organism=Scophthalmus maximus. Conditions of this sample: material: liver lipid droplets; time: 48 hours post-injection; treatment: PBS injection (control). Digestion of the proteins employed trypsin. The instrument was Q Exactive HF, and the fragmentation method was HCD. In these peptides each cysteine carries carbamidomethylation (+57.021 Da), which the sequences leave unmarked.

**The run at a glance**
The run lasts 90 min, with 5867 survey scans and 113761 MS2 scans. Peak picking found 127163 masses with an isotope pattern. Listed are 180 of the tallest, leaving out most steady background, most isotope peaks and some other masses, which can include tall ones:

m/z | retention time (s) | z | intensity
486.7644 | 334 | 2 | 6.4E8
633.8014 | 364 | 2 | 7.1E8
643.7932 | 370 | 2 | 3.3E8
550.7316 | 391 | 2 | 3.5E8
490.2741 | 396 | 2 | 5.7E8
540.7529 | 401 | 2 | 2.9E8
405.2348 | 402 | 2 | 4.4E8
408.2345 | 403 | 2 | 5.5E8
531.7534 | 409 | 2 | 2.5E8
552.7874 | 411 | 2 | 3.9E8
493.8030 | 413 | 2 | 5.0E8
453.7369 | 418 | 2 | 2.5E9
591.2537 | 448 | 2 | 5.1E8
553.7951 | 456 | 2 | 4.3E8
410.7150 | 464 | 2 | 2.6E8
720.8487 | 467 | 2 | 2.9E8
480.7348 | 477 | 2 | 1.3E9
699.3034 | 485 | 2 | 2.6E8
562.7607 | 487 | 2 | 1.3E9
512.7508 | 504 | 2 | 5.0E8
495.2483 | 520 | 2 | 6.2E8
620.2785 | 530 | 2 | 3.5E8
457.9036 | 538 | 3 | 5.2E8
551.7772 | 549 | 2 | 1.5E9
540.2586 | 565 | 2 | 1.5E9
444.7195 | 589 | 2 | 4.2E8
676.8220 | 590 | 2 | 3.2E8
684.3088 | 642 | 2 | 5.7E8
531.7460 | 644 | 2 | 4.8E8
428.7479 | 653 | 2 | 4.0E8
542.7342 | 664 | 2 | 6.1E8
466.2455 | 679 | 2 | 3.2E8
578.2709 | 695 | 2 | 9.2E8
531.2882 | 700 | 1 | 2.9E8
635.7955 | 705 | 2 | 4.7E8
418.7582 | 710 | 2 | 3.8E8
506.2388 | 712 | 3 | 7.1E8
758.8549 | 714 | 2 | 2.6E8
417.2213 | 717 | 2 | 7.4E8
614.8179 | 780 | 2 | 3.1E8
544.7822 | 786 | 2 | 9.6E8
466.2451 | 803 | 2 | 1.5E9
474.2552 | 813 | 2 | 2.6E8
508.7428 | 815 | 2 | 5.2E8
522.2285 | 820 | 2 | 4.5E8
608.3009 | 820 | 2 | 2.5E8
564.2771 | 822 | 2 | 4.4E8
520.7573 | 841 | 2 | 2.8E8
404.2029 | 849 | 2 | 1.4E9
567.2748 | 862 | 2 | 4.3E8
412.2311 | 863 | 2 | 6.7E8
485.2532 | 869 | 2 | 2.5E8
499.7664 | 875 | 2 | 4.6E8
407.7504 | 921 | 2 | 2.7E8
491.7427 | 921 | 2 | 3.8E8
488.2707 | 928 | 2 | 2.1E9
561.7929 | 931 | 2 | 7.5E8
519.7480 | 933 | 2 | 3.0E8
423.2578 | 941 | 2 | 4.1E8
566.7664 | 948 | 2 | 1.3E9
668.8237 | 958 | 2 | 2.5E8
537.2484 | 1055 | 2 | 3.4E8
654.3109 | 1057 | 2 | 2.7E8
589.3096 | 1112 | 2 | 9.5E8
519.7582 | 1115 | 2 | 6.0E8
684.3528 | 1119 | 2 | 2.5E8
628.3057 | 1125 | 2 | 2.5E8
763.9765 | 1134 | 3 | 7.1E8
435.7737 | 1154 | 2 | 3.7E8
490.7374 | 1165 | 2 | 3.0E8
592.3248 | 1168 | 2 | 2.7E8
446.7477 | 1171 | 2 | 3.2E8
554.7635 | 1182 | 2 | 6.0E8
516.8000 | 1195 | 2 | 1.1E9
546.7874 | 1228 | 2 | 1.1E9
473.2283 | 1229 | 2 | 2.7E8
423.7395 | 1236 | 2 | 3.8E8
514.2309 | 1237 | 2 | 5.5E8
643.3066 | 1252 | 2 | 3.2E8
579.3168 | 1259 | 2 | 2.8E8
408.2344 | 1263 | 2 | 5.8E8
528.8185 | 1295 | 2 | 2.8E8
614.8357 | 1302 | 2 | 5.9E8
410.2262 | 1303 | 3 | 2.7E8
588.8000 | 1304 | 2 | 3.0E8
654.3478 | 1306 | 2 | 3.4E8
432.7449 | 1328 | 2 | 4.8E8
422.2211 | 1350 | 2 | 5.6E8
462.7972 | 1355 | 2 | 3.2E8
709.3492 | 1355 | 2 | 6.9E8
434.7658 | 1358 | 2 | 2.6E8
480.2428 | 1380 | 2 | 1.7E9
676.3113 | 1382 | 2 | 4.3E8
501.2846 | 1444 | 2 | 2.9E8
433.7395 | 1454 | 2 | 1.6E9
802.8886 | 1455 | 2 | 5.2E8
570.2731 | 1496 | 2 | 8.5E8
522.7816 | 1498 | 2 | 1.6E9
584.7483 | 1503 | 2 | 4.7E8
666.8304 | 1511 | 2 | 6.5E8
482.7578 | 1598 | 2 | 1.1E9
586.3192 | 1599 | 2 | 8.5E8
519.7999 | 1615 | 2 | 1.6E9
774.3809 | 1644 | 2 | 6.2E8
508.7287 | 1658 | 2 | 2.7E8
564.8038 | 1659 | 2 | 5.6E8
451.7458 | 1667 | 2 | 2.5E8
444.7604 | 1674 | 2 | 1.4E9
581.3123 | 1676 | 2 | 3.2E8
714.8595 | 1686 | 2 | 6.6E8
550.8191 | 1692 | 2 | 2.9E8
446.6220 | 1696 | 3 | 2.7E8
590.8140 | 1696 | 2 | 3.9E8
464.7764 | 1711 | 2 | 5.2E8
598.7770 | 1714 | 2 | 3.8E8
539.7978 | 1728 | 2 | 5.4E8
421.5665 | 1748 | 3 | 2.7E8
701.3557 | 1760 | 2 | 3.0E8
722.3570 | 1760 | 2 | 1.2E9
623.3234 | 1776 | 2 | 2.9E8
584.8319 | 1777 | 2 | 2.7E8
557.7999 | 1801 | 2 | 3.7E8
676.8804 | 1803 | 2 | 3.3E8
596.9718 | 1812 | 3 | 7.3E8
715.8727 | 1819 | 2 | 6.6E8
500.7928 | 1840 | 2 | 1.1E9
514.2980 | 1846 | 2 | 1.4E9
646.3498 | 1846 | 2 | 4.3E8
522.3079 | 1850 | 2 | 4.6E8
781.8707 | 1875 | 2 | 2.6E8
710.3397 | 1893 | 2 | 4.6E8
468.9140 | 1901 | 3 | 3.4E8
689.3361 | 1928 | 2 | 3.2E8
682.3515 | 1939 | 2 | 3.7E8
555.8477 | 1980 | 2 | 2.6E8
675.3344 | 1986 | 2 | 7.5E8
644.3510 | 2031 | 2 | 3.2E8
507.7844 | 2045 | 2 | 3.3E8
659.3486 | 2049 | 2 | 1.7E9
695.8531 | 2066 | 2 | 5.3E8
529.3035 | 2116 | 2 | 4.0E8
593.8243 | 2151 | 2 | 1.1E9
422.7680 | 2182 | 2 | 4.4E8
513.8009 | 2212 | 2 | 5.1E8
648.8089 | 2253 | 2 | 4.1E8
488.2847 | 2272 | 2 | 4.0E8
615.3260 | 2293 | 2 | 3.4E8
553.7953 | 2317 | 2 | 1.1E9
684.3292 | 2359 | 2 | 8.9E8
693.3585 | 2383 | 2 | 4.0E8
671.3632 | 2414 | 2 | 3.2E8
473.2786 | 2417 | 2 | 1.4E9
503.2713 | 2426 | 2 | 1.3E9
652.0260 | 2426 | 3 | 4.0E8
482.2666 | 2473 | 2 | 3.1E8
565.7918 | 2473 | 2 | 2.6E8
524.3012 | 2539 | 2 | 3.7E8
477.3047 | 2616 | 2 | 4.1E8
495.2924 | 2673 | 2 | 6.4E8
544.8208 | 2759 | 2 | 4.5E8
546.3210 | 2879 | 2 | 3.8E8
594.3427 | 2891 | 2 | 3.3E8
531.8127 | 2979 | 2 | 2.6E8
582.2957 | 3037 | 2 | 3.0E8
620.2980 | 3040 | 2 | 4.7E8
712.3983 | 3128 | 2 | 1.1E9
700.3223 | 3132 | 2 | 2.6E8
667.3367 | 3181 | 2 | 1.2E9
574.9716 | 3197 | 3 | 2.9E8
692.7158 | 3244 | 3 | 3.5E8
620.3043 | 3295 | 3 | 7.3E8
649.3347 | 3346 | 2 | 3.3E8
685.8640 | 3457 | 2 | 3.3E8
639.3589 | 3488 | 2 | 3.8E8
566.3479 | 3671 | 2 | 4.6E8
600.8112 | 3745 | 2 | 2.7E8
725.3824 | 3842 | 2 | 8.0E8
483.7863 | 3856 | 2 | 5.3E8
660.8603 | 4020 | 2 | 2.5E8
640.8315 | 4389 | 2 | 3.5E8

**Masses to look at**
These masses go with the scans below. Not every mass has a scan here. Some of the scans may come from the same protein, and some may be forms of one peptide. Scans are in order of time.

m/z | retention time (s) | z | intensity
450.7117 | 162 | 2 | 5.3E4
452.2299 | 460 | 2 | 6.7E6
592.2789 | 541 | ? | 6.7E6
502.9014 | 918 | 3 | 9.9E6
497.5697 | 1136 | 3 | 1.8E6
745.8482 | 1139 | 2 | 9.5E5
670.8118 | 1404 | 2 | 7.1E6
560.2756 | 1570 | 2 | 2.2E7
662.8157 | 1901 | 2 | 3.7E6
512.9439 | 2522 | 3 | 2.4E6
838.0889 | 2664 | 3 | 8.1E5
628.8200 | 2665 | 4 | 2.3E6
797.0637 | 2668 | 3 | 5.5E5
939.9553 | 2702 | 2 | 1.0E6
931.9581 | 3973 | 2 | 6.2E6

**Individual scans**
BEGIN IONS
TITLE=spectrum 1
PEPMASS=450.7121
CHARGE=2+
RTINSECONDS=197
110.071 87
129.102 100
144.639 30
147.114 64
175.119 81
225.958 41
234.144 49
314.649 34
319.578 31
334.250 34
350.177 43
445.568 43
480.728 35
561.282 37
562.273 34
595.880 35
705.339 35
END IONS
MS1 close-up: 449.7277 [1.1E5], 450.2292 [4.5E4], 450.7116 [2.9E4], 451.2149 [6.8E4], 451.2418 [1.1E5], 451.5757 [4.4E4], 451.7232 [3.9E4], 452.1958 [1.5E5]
Rank 1: unknown

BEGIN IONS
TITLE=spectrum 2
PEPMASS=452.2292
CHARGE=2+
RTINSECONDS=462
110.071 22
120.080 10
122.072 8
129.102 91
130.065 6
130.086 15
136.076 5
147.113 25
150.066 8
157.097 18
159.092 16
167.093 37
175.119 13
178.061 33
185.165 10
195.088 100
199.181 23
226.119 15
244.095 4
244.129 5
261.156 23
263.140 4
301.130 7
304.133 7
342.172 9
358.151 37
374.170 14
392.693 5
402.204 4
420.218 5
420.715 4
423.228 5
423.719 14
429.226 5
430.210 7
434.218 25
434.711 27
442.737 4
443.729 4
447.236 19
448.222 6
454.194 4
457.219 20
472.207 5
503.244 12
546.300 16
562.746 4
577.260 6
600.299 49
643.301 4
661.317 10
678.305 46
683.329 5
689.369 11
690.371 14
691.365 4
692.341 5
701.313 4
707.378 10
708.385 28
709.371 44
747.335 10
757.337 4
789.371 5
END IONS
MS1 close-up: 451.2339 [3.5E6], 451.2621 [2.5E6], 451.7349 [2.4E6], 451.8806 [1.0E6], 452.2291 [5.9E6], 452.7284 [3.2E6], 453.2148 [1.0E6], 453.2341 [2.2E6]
Rank 1: GHYVWNK
Match confidence: almost certain, 99%
Other candidates: none
Annotation: {"147.113": "y1", "261.156": "y2", "447.236": "y3", "546.300": "y4", "709.371": "y5", "423.719": "y6 2+", "195.088": "b2", "358.151": "b3", "457.219": "b4", "643.301": "b5", "757.337": "b6", "129.102": "y1-H2O", "130.086": "y1-NH3", "244.129": "y2-NH3", "429.226": "y3-H2O", "430.210": "y3-NH3", "692.341": "y5-NH3", "167.093": "a2", "263.140": "int(YV)", "301.130": "int(HY)", "110.071": "imm(H)", "136.076": "imm(Y)", "159.092": "imm(W)"}

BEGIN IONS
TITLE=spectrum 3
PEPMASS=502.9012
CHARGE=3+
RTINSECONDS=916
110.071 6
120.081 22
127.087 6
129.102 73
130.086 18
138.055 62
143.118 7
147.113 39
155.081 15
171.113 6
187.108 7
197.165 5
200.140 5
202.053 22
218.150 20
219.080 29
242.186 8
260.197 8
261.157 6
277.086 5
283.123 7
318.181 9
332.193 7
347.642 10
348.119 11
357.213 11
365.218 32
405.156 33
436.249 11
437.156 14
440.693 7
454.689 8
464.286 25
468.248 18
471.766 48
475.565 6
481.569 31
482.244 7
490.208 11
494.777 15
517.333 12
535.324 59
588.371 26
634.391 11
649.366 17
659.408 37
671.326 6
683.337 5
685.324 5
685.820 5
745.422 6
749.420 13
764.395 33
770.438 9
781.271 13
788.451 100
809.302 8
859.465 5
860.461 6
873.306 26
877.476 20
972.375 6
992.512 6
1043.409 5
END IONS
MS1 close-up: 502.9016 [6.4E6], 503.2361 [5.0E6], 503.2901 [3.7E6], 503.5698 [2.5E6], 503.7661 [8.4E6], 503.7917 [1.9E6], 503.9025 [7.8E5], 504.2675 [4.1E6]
Rank 1: M[Oxidation]ETHGGEDVAVFAK
Match confidence: almost certain, 99%
Other candidates: none
Annotation: {"147.113": "y1", "218.150": "y2", "365.218": "y3", "464.286": "y4", "535.324": "y5", "634.391": "y6", "749.420": "y7", "468.248": "y9 2+", "992.512": "y10", "277.086": "b2", "873.306": "b8", "437.156": "b8 2+", "972.375": "b9", "1043.409": "b10", "129.102": "y1-H2O", "130.086": "y1-NH3", "200.140": "y2-H2O", "860.461": "y8-H2O", "671.326": "y13-H2O 2+", "809.302": "b8-CH4SO", "481.569": "prec-CH4SO 3+", "318.181": "int(AVF)", "110.071": "imm(H)", "120.081": "imm(F)"}

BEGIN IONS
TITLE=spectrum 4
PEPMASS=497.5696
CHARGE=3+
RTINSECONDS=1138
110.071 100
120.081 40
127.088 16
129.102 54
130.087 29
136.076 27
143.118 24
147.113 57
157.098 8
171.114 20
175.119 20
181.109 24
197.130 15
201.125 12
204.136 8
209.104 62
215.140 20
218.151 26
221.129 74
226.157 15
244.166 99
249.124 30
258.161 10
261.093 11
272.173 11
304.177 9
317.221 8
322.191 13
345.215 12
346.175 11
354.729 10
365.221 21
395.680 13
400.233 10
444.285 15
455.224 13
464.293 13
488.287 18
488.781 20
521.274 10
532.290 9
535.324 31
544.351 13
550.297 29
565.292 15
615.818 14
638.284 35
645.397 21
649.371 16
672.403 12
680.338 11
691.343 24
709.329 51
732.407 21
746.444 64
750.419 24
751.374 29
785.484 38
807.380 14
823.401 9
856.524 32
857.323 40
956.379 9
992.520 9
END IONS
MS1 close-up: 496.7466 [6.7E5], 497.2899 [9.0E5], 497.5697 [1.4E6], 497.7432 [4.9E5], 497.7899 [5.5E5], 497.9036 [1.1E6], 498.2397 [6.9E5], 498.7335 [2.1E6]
Against scan 3, this peptide measures about 15.99 Da lighter. The peaks in common include that scan's y1, y2, y3, y4, y5 and y10. Moved by the same mass: that scan's b2 to 261.093, b8 to 857.323, b9 to 956.379.
Rank 1: METHGGEDVAVFAK
Match confidence: almost certain, 99%
Other candidates: none
Annotation: {"147.113": "y1", "218.151": "y2", "365.221": "y3", "464.293": "y4", "535.324": "y5", "992.520": "y10", "565.292": "y11 2+", "615.818": "y12 2+", "680.338": "y13 2+", "261.093": "b2", "857.323": "b8", "956.379": "b9", "129.102": "y1-H2O", "130.087": "y1-NH3", "201.125": "y2-NH3", "732.407": "y7-NH3", "110.071": "imm(H)", "120.081": "imm(F)"}
Likely interfering peptide: HALLDVTPK/2 at m/z 497.29, with b2 209.104, b3 322.191, y3 345.215, y4 444.285, b6 649.371, y6 672.403, b7 750.419, y7 785.484, y8 856.524

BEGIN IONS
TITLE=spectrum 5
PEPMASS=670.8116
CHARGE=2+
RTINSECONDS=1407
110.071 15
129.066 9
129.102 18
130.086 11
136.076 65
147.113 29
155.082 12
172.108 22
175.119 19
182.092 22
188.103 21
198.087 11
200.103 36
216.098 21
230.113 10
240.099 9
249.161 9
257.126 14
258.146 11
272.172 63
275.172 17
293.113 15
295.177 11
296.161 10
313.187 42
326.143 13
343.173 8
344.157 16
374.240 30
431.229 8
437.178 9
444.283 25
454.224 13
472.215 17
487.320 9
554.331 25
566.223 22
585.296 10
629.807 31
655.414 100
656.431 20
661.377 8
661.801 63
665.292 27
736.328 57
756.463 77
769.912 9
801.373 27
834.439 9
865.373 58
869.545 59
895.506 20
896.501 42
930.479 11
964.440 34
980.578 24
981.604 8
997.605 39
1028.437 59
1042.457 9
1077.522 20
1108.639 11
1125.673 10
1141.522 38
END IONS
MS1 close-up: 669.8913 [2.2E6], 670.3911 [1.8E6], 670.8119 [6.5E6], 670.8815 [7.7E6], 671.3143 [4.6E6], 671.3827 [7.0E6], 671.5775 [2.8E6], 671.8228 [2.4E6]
Rank 1: QALYEAVEM[Oxidation]DR
Match confidence: almost certain, 99%
Other candidates: none
Annotation: {"175.119": "y1", "437.178": "y3", "566.223": "y4", "665.292": "y5", "736.328": "y6", "865.373": "y7", "1028.437": "y8", "1141.522": "y9", "200.103": "b2", "313.187": "b3", "801.373": "y7-CH4SO", "964.440": "y8-CH4SO", "1077.522": "y9-CH4SO", "182.092": "b2-H2O", "295.177": "b3-H2O", "296.161": "b3-NH3", "172.108": "a2", "661.801": "prec-H2O 2+", "136.076": "imm(Y)"}

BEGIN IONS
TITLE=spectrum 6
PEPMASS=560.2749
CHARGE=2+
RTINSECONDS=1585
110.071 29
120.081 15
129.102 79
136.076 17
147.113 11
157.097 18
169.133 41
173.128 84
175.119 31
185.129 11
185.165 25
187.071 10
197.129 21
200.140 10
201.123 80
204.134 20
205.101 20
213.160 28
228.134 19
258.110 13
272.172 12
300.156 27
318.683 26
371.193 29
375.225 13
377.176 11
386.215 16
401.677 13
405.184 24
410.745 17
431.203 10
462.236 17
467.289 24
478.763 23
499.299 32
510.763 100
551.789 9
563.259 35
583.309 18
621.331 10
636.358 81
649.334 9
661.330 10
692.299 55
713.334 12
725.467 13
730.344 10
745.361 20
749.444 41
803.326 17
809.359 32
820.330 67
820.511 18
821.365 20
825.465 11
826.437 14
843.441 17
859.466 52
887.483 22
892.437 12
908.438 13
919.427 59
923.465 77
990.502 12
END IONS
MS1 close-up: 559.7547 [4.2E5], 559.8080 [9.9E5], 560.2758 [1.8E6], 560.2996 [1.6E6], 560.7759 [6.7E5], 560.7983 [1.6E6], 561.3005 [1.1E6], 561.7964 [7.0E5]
Rank 1: SLVQEWSDR
Match confidence: almost certain, 99%
Other candidates: none
Annotation: {"175.119": "y1", "377.176": "y3", "563.259": "y4", "692.299": "y5", "919.427": "y7", "201.123": "b2", "803.326": "y6-NH3", "401.677": "y6-H2O 2+", "173.128": "a2"}

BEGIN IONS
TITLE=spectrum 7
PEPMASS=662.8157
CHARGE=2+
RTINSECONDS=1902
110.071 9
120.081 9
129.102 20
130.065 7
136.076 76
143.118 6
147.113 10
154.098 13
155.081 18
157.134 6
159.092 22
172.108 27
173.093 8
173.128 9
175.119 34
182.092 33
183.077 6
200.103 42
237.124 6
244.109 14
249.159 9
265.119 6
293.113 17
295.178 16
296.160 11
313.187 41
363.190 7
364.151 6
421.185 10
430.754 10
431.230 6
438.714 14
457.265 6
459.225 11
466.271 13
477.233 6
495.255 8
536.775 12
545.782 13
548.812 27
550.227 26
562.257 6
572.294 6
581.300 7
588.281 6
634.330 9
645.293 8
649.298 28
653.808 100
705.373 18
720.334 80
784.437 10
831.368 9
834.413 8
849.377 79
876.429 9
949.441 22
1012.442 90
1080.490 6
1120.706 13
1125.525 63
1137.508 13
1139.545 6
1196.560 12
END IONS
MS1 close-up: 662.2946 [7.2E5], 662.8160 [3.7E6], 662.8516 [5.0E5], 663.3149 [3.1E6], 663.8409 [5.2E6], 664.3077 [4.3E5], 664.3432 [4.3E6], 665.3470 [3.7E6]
Relative to scan 5, the neutral mass is about 15.99 Da lighter. Recurring here: scan 5's b2, b3 and y1. Shifted by that mass: scan 5's y3 to 421.185, y4 to 550.227, y5 to 649.298, y6 to 720.334, y7 to 849.377.
Rank 1: QALYEAVEMDR
Match confidence: almost certain, 99%
Other candidates: none
Annotation: {"175.119": "y1", "421.185": "y3", "550.227": "y4", "649.298": "y5", "720.334": "y6", "849.377": "y7", "1012.442": "y8", "1125.525": "y9", "1196.560": "y10", "200.103": "b2", "313.187": "b3", "831.368": "y7-H2O", "182.092": "b2-H2O", "183.077": "b2-NH3", "295.178": "b3-H2O", "296.160": "b3-NH3", "459.225": "b4-NH3", "172.108": "a2", "653.808": "prec-H2O 2+", "265.119": "int(YE-CO)", "293.113": "int(YE)", "364.151": "int(YEA)", "477.233": "int(ALYE)", "136.076": "imm(Y)"}

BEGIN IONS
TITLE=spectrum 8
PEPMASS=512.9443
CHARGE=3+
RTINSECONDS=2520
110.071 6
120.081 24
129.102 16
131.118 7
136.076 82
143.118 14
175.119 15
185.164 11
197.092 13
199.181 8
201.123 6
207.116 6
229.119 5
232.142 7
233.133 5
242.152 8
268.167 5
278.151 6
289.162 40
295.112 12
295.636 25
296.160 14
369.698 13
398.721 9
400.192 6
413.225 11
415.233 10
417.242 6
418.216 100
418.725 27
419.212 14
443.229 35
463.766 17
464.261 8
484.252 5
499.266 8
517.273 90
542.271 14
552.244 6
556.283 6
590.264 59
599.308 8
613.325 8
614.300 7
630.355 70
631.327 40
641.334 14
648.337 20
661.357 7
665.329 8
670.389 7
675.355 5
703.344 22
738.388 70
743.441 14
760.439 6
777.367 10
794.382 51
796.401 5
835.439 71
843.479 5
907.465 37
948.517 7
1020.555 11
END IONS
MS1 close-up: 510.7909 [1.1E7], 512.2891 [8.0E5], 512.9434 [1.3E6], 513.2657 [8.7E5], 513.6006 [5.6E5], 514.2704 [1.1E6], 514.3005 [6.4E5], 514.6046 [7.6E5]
Rank 1: KNPSGFYLLVEGGR
Match confidence: almost certain, 99%
Other candidates: none
Annotation: {"175.119": "y1", "232.142": "y2", "289.162": "y3", "517.273": "y5", "630.355": "y6", "743.441": "y7", "599.308": "y11 2+", "484.252": "b5", "631.327": "b6", "794.382": "b7", "907.465": "b8", "1020.555": "b9", "400.192": "y4-H2O", "499.266": "y5-H2O", "613.325": "y6-NH3", "614.300": "b6-NH3", "777.367": "b7-NH3", "201.123": "int(VE-CO)", "229.119": "int(VE)", "552.244": "int(PSGFY)", "665.329": "int(PSGFYL)", "120.081": "imm(F)", "136.076": "imm(Y)"}

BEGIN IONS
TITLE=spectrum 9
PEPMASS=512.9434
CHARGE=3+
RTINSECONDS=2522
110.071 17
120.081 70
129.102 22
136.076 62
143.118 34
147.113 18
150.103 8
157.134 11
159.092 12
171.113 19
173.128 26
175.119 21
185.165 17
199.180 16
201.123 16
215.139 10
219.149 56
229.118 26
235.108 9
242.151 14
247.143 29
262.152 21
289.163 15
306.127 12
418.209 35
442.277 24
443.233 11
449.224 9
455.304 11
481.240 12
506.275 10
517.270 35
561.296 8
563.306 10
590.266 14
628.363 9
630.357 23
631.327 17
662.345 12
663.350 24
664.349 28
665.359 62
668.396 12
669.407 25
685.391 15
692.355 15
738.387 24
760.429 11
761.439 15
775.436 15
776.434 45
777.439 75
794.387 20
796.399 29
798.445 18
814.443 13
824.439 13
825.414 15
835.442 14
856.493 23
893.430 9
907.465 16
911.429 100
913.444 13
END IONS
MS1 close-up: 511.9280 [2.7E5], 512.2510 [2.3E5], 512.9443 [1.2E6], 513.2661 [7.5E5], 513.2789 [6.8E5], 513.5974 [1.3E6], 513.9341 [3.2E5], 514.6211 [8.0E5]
The same precursor as scan 8 and at about the same time. The peaks in common include scan 8's b6, b7, b8, y1, y3, y5 and y6.
Rank 1: KNPSGFYLLVEGGR
Match confidence: almost certain, 99%
Other candidates: none
Annotation: {"175.119": "y1", "289.163": "y3", "418.209": "y4", "517.270": "y5", "630.357": "y6", "631.327": "b6", "794.387": "b7", "907.465": "b8", "120.081": "imm(F)", "136.076": "imm(Y)"}

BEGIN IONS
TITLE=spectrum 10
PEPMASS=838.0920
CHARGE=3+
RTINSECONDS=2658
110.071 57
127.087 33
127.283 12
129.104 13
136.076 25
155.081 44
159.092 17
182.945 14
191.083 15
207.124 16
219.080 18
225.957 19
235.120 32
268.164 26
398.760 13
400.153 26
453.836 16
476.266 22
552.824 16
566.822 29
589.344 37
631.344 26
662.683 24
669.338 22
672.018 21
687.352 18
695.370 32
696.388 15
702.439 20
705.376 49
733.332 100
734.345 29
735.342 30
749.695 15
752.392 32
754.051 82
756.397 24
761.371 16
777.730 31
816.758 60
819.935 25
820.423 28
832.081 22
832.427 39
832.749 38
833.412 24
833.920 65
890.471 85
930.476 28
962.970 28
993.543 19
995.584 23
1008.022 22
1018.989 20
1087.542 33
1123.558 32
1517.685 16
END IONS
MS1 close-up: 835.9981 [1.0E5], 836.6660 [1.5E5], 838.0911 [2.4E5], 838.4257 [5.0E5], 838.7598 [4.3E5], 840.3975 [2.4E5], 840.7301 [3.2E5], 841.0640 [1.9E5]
Rank 1: GPLAHLLHGVHEQNYIPHVM[Oxidation]AY
Match confidence: almost certain, 98%
Other candidates: none
Annotation: {"400.153": "y3", "733.332": "y6", "1517.685": "y12", "1018.989": "y17 2+", "1087.542": "y18 2+", "155.081": "b2", "268.164": "b3", "476.266": "b5", "589.344": "b6", "702.439": "b7", "995.584": "b10", "566.822": "b11 2+", "631.344": "b12 2+", "695.370": "b13 2+", "752.392": "b14 2+", "833.920": "b15 2+", "890.471": "b16 2+", "669.338": "y6-CH4SO", "930.476": "b17-NH3 2+", "127.087": "a2", "816.758": "prec-CH4SO 3+", "832.081": "prec-H2O 3+", "832.427": "prec-NH3 3+", "191.083": "int(M[Oxidation]A-CO)", "207.124": "int(PH-CO)", "219.080": "int(M[Oxidation]A)", "235.120": "int(PH)", "110.071": "imm(H)", "136.076": "imm(Y)"}

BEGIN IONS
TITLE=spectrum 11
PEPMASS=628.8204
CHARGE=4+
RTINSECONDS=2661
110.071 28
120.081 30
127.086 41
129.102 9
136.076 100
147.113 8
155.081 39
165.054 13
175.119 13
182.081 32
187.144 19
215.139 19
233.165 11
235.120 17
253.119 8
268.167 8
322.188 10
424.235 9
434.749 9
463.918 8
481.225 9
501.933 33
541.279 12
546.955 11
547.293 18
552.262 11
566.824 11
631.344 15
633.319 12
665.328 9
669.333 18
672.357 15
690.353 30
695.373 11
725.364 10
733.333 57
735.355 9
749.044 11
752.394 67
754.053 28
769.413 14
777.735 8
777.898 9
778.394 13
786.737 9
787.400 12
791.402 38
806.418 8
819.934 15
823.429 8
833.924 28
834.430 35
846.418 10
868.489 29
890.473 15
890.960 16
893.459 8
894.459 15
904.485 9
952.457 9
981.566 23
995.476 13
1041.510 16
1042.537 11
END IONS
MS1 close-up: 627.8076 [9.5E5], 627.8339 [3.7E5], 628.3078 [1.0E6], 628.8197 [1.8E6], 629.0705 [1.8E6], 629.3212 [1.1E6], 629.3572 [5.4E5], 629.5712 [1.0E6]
Same neutral mass as scan 10, at another charge and at about the same time. Shared peaks include that scan's b3, b11 2+, b12 2+, b13 2+, b14 2+, b15 2+, b16 2+ and y6.
Rank 1: GPLAHLLHGVHEQNYIPHVM[Oxidation]AY
Match confidence: highly likely, 90%
Other candidates: GPLAHLLHGVHEQNYIP[Oxidation]HVMAY - less likely, 5%
Positional isomers that this scan does not fully resolve.
Annotation (first sequence): {"182.081": "y1", "253.119": "y2", "733.333": "y6", "846.418": "y7", "725.364": "y18 3+", "749.044": "y19 3+", "786.737": "y20 3+", "155.081": "b2", "268.167": "b3", "566.824": "b11 2+", "631.344": "b12 2+", "695.373": "b13 2+", "463.918": "b13 3+", "752.394": "b14 2+", "501.933": "b14 3+", "833.924": "b15 2+", "890.473": "b16 2+", "754.053": "b20 3+", "777.735": "b21 3+", "669.333": "y6-CH4SO", "127.086": "a2", "235.120": "int(PH)", "322.188": "int(LAH)", "481.225": "int(PHVM[Oxidation])", "552.262": "int(PHVM[Oxidation]A)", "110.071": "imm(H)", "136.076": "imm(Y)", "834.430": "b15 2+ M+1"}

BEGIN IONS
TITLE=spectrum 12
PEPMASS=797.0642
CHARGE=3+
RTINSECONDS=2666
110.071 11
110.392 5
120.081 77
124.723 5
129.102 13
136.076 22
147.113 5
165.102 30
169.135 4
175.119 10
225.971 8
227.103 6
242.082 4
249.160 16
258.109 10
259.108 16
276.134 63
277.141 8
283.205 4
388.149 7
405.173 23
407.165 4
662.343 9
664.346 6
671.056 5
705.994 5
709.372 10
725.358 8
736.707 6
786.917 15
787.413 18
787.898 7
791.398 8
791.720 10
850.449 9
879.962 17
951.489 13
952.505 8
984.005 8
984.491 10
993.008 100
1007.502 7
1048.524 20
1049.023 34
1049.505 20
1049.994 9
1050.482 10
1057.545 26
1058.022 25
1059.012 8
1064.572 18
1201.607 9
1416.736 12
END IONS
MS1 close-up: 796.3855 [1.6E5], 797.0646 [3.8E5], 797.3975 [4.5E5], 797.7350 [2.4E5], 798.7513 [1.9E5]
Rank 1: FQEPESVGVSQHLTNTVFVDR
Match confidence: highly likely, 90%
Other candidates: none
Annotation: {"175.119": "y1", "850.449": "y7", "951.489": "y8", "1064.572": "y9", "1416.736": "y12", "786.917": "y14 2+", "879.962": "y16 2+", "993.008": "y18 2+", "662.343": "y18 3+", "276.134": "b2", "405.173": "b3", "984.005": "y18-H2O 2+", "984.491": "y18-NH3 2+", "1048.524": "y19-H2O 2+", "1049.023": "y19-NH3 2+", "259.108": "b2-NH3", "388.149": "b3-NH3", "791.398": "prec-NH3 3+", "227.103": "int(EP)", "258.109": "int(QE)", "110.071": "imm(H)", "120.081": "imm(F)", "787.413": "y14 2+ M+1"}

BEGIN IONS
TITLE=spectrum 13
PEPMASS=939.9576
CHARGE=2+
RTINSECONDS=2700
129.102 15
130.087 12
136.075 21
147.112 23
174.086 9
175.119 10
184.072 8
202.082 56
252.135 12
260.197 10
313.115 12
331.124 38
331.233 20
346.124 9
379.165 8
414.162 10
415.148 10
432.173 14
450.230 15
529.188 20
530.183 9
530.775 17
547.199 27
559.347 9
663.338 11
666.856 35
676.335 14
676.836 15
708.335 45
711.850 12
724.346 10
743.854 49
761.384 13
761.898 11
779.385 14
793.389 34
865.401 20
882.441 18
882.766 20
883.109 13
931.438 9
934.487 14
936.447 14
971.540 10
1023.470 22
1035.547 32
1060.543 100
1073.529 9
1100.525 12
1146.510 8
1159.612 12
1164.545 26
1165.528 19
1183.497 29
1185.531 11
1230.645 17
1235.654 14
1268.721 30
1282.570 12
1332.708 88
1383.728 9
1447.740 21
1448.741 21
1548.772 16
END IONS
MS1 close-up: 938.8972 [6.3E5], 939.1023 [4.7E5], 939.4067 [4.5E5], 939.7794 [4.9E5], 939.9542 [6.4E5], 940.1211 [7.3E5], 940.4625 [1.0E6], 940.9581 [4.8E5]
Rank 1: NSETDPSLTEM[Oxidation]VEVAIK
Match confidence: almost certain, 99%
Other candidates: none
Annotation: {"147.112": "y1", "260.197": "y2", "331.233": "y3", "559.347": "y5", "934.487": "y8", "1035.547": "y9", "1235.654": "y11", "1332.708": "y12", "666.856": "y12 2+", "1447.740": "y13", "1548.772": "y14", "202.082": "b2", "331.124": "b3", "432.173": "b4", "547.199": "b5", "129.102": "y1-H2O", "130.087": "y1-NH3", "971.540": "y9-CH4SO", "1383.728": "y13-CH4SO", "184.072": "b2-H2O", "313.115": "b3-H2O", "414.162": "b4-H2O", "415.148": "b4-NH3", "529.188": "b5-H2O", "174.086": "a2", "931.438": "prec-NH3 2+", "346.124": "int(ETD)", "1448.741": "y13 M+1"}

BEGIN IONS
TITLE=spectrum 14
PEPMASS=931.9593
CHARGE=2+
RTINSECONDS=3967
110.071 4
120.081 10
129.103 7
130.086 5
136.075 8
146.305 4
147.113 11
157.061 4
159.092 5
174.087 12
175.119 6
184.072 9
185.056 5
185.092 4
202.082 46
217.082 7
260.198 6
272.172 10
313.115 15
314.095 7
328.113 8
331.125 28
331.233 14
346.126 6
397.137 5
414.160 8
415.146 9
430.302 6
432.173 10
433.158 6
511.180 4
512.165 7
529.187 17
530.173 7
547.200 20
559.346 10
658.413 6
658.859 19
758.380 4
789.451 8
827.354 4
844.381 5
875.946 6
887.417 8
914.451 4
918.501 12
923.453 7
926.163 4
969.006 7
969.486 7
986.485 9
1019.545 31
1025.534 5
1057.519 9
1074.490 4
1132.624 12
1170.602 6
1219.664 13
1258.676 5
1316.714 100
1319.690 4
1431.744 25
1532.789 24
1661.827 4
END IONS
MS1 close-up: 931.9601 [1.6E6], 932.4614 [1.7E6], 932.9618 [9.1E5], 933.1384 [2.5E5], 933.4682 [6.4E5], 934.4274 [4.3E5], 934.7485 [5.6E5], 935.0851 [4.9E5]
Compared with scan 13, this peptide measures about 16.00 Da lighter. Shared peaks include scan 13's b2, b3, b4, b5, y1, y2, y3 and y5. Shifted by that mass, divided by the ion's charge: scan 13's y8 to 918.501, y9 to 1019.545, y11 to 1219.664, y12 to 1316.714, y12 2+ to 658.859.
Rank 1: NSETDPSLTEMVEVAIK
Match confidence: almost certain, 99%
Other candidates: none
Annotation: {"147.113": "y1", "260.198": "y2", "331.233": "y3", "430.302": "y4", "559.346": "y5", "658.413": "y6", "789.451": "y7", "918.501": "y8", "1019.545": "y9", "1132.624": "y10", "1219.664": "y11", "1316.714": "y12", "658.859": "y12 2+", "1431.744": "y13", "1532.789": "y14", "1661.827": "y15", "202.082": "b2", "331.125": "b3", "432.173": "b4", "547.200": "b5", "129.103": "y1-H2O", "130.086": "y1-NH3", "758.380": "y14-NH3 2+", "184.072": "b2-H2O", "185.056": "b2-NH3", "313.115": "b3-H2O", "314.095": "b3-NH3", "414.160": "b4-H2O", "415.146": "b4-NH3", "529.187": "b5-H2O", "530.173": "b5-NH3", "174.087": "a2", "185.092": "int(PS)", "217.082": "int(SE)", "328.113": "int(ETD-H2O)", "346.126": "int(ETD)", "433.158": "int(SETD)"}

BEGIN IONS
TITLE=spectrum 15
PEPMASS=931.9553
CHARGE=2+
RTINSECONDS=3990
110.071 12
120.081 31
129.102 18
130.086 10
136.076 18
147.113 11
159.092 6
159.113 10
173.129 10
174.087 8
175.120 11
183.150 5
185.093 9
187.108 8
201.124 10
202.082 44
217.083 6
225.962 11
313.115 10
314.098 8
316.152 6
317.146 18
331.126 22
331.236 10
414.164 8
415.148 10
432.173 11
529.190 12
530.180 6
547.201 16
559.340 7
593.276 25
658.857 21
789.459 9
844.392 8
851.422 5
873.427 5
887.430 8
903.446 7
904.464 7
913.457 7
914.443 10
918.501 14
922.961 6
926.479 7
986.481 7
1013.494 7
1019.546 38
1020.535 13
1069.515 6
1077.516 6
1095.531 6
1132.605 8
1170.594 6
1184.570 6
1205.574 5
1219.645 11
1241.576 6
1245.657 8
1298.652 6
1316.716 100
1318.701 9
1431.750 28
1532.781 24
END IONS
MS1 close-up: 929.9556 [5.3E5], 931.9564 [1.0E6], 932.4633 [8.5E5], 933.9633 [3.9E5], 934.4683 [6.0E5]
The same precursor as scan 14 and at about the same time. The peaks in common include scan 14's y7, y8, y9, y11, y12, y12 2+, y13 and y14.
Rank 1: NSETDPSLTEMVEVAIK
Match confidence: almost certain, 99%
Other candidates: none
Annotation: {"147.113": "y1", "331.236": "y3", "559.340": "y5", "789.459": "y7", "918.501": "y8", "1019.546": "y9", "1219.645": "y11", "1316.716": "y12", "658.857": "y12 2+", "1431.750": "y13", "1532.781": "y14", "202.082": "b2", "331.126": "b3", "432.173": "b4", "547.201": "b5", "129.102": "y1-H2O", "130.086": "y1-NH3", "313.115": "b3-H2O", "314.098": "b3-NH3", "414.164": "b4-H2O", "415.148": "b4-NH3", "529.190": "b5-H2O", "530.180": "b5-NH3", "174.087": "a2", "922.961": "prec-H2O 2+", "173.129": "int(SL-CO)", "185.093": "int(PS)", "201.124": "int(SL)", "217.083": "int(SE)"}

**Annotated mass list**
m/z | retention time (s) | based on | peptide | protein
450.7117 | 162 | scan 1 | unknown | -
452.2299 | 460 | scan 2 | GHYVWNK | ALPL
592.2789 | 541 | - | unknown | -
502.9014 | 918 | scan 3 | M[Oxidation]ETHGGEDVAVFAK | ALPL
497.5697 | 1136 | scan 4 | METHGGEDVAVFAK | ALPL
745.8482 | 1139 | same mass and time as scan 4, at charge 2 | METHGGEDVAVFAK | ALPL
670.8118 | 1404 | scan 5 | QALYEAVEM[Oxidation]DR | ALPL
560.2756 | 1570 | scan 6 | SLVQEWSDR | ALPL
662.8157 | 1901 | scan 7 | QALYEAVEMDR | ALPL
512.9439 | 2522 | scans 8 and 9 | KNPSGFYLLVEGGR | ALPL
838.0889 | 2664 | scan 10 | GPLAHLLHGVHEQNYIPHVM[Oxidation]AY | ALPL
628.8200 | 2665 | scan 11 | GPLAHLLHGVHEQNYIPHVM[Oxidation]AY (site uncertain) | ALPL
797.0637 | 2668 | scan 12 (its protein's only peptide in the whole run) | FQEPESVGVSQHLTNTVFVDR | Putative serine/arginine-rich splicing factor 11-like isoform 4 (A0A2U9BIU7) (rests on one peptide)
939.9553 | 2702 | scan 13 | NSETDPSLTEM[Oxidation]VEVAIK | ALPL
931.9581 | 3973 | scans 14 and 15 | NSETDPSLTEMVEVAIK | ALPL

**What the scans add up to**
- Scans 2, 3, 4, 5, 6, 7, 8, 9, 10, 11, 13, 14 and 15: 7 peptides of Alkaline phosphatase (ALPL, A0A8D3DDR1). These scans cover residues 260-268, 274-280, 310-326, 330-343, 355-365 and 459-494 of its 532 residues.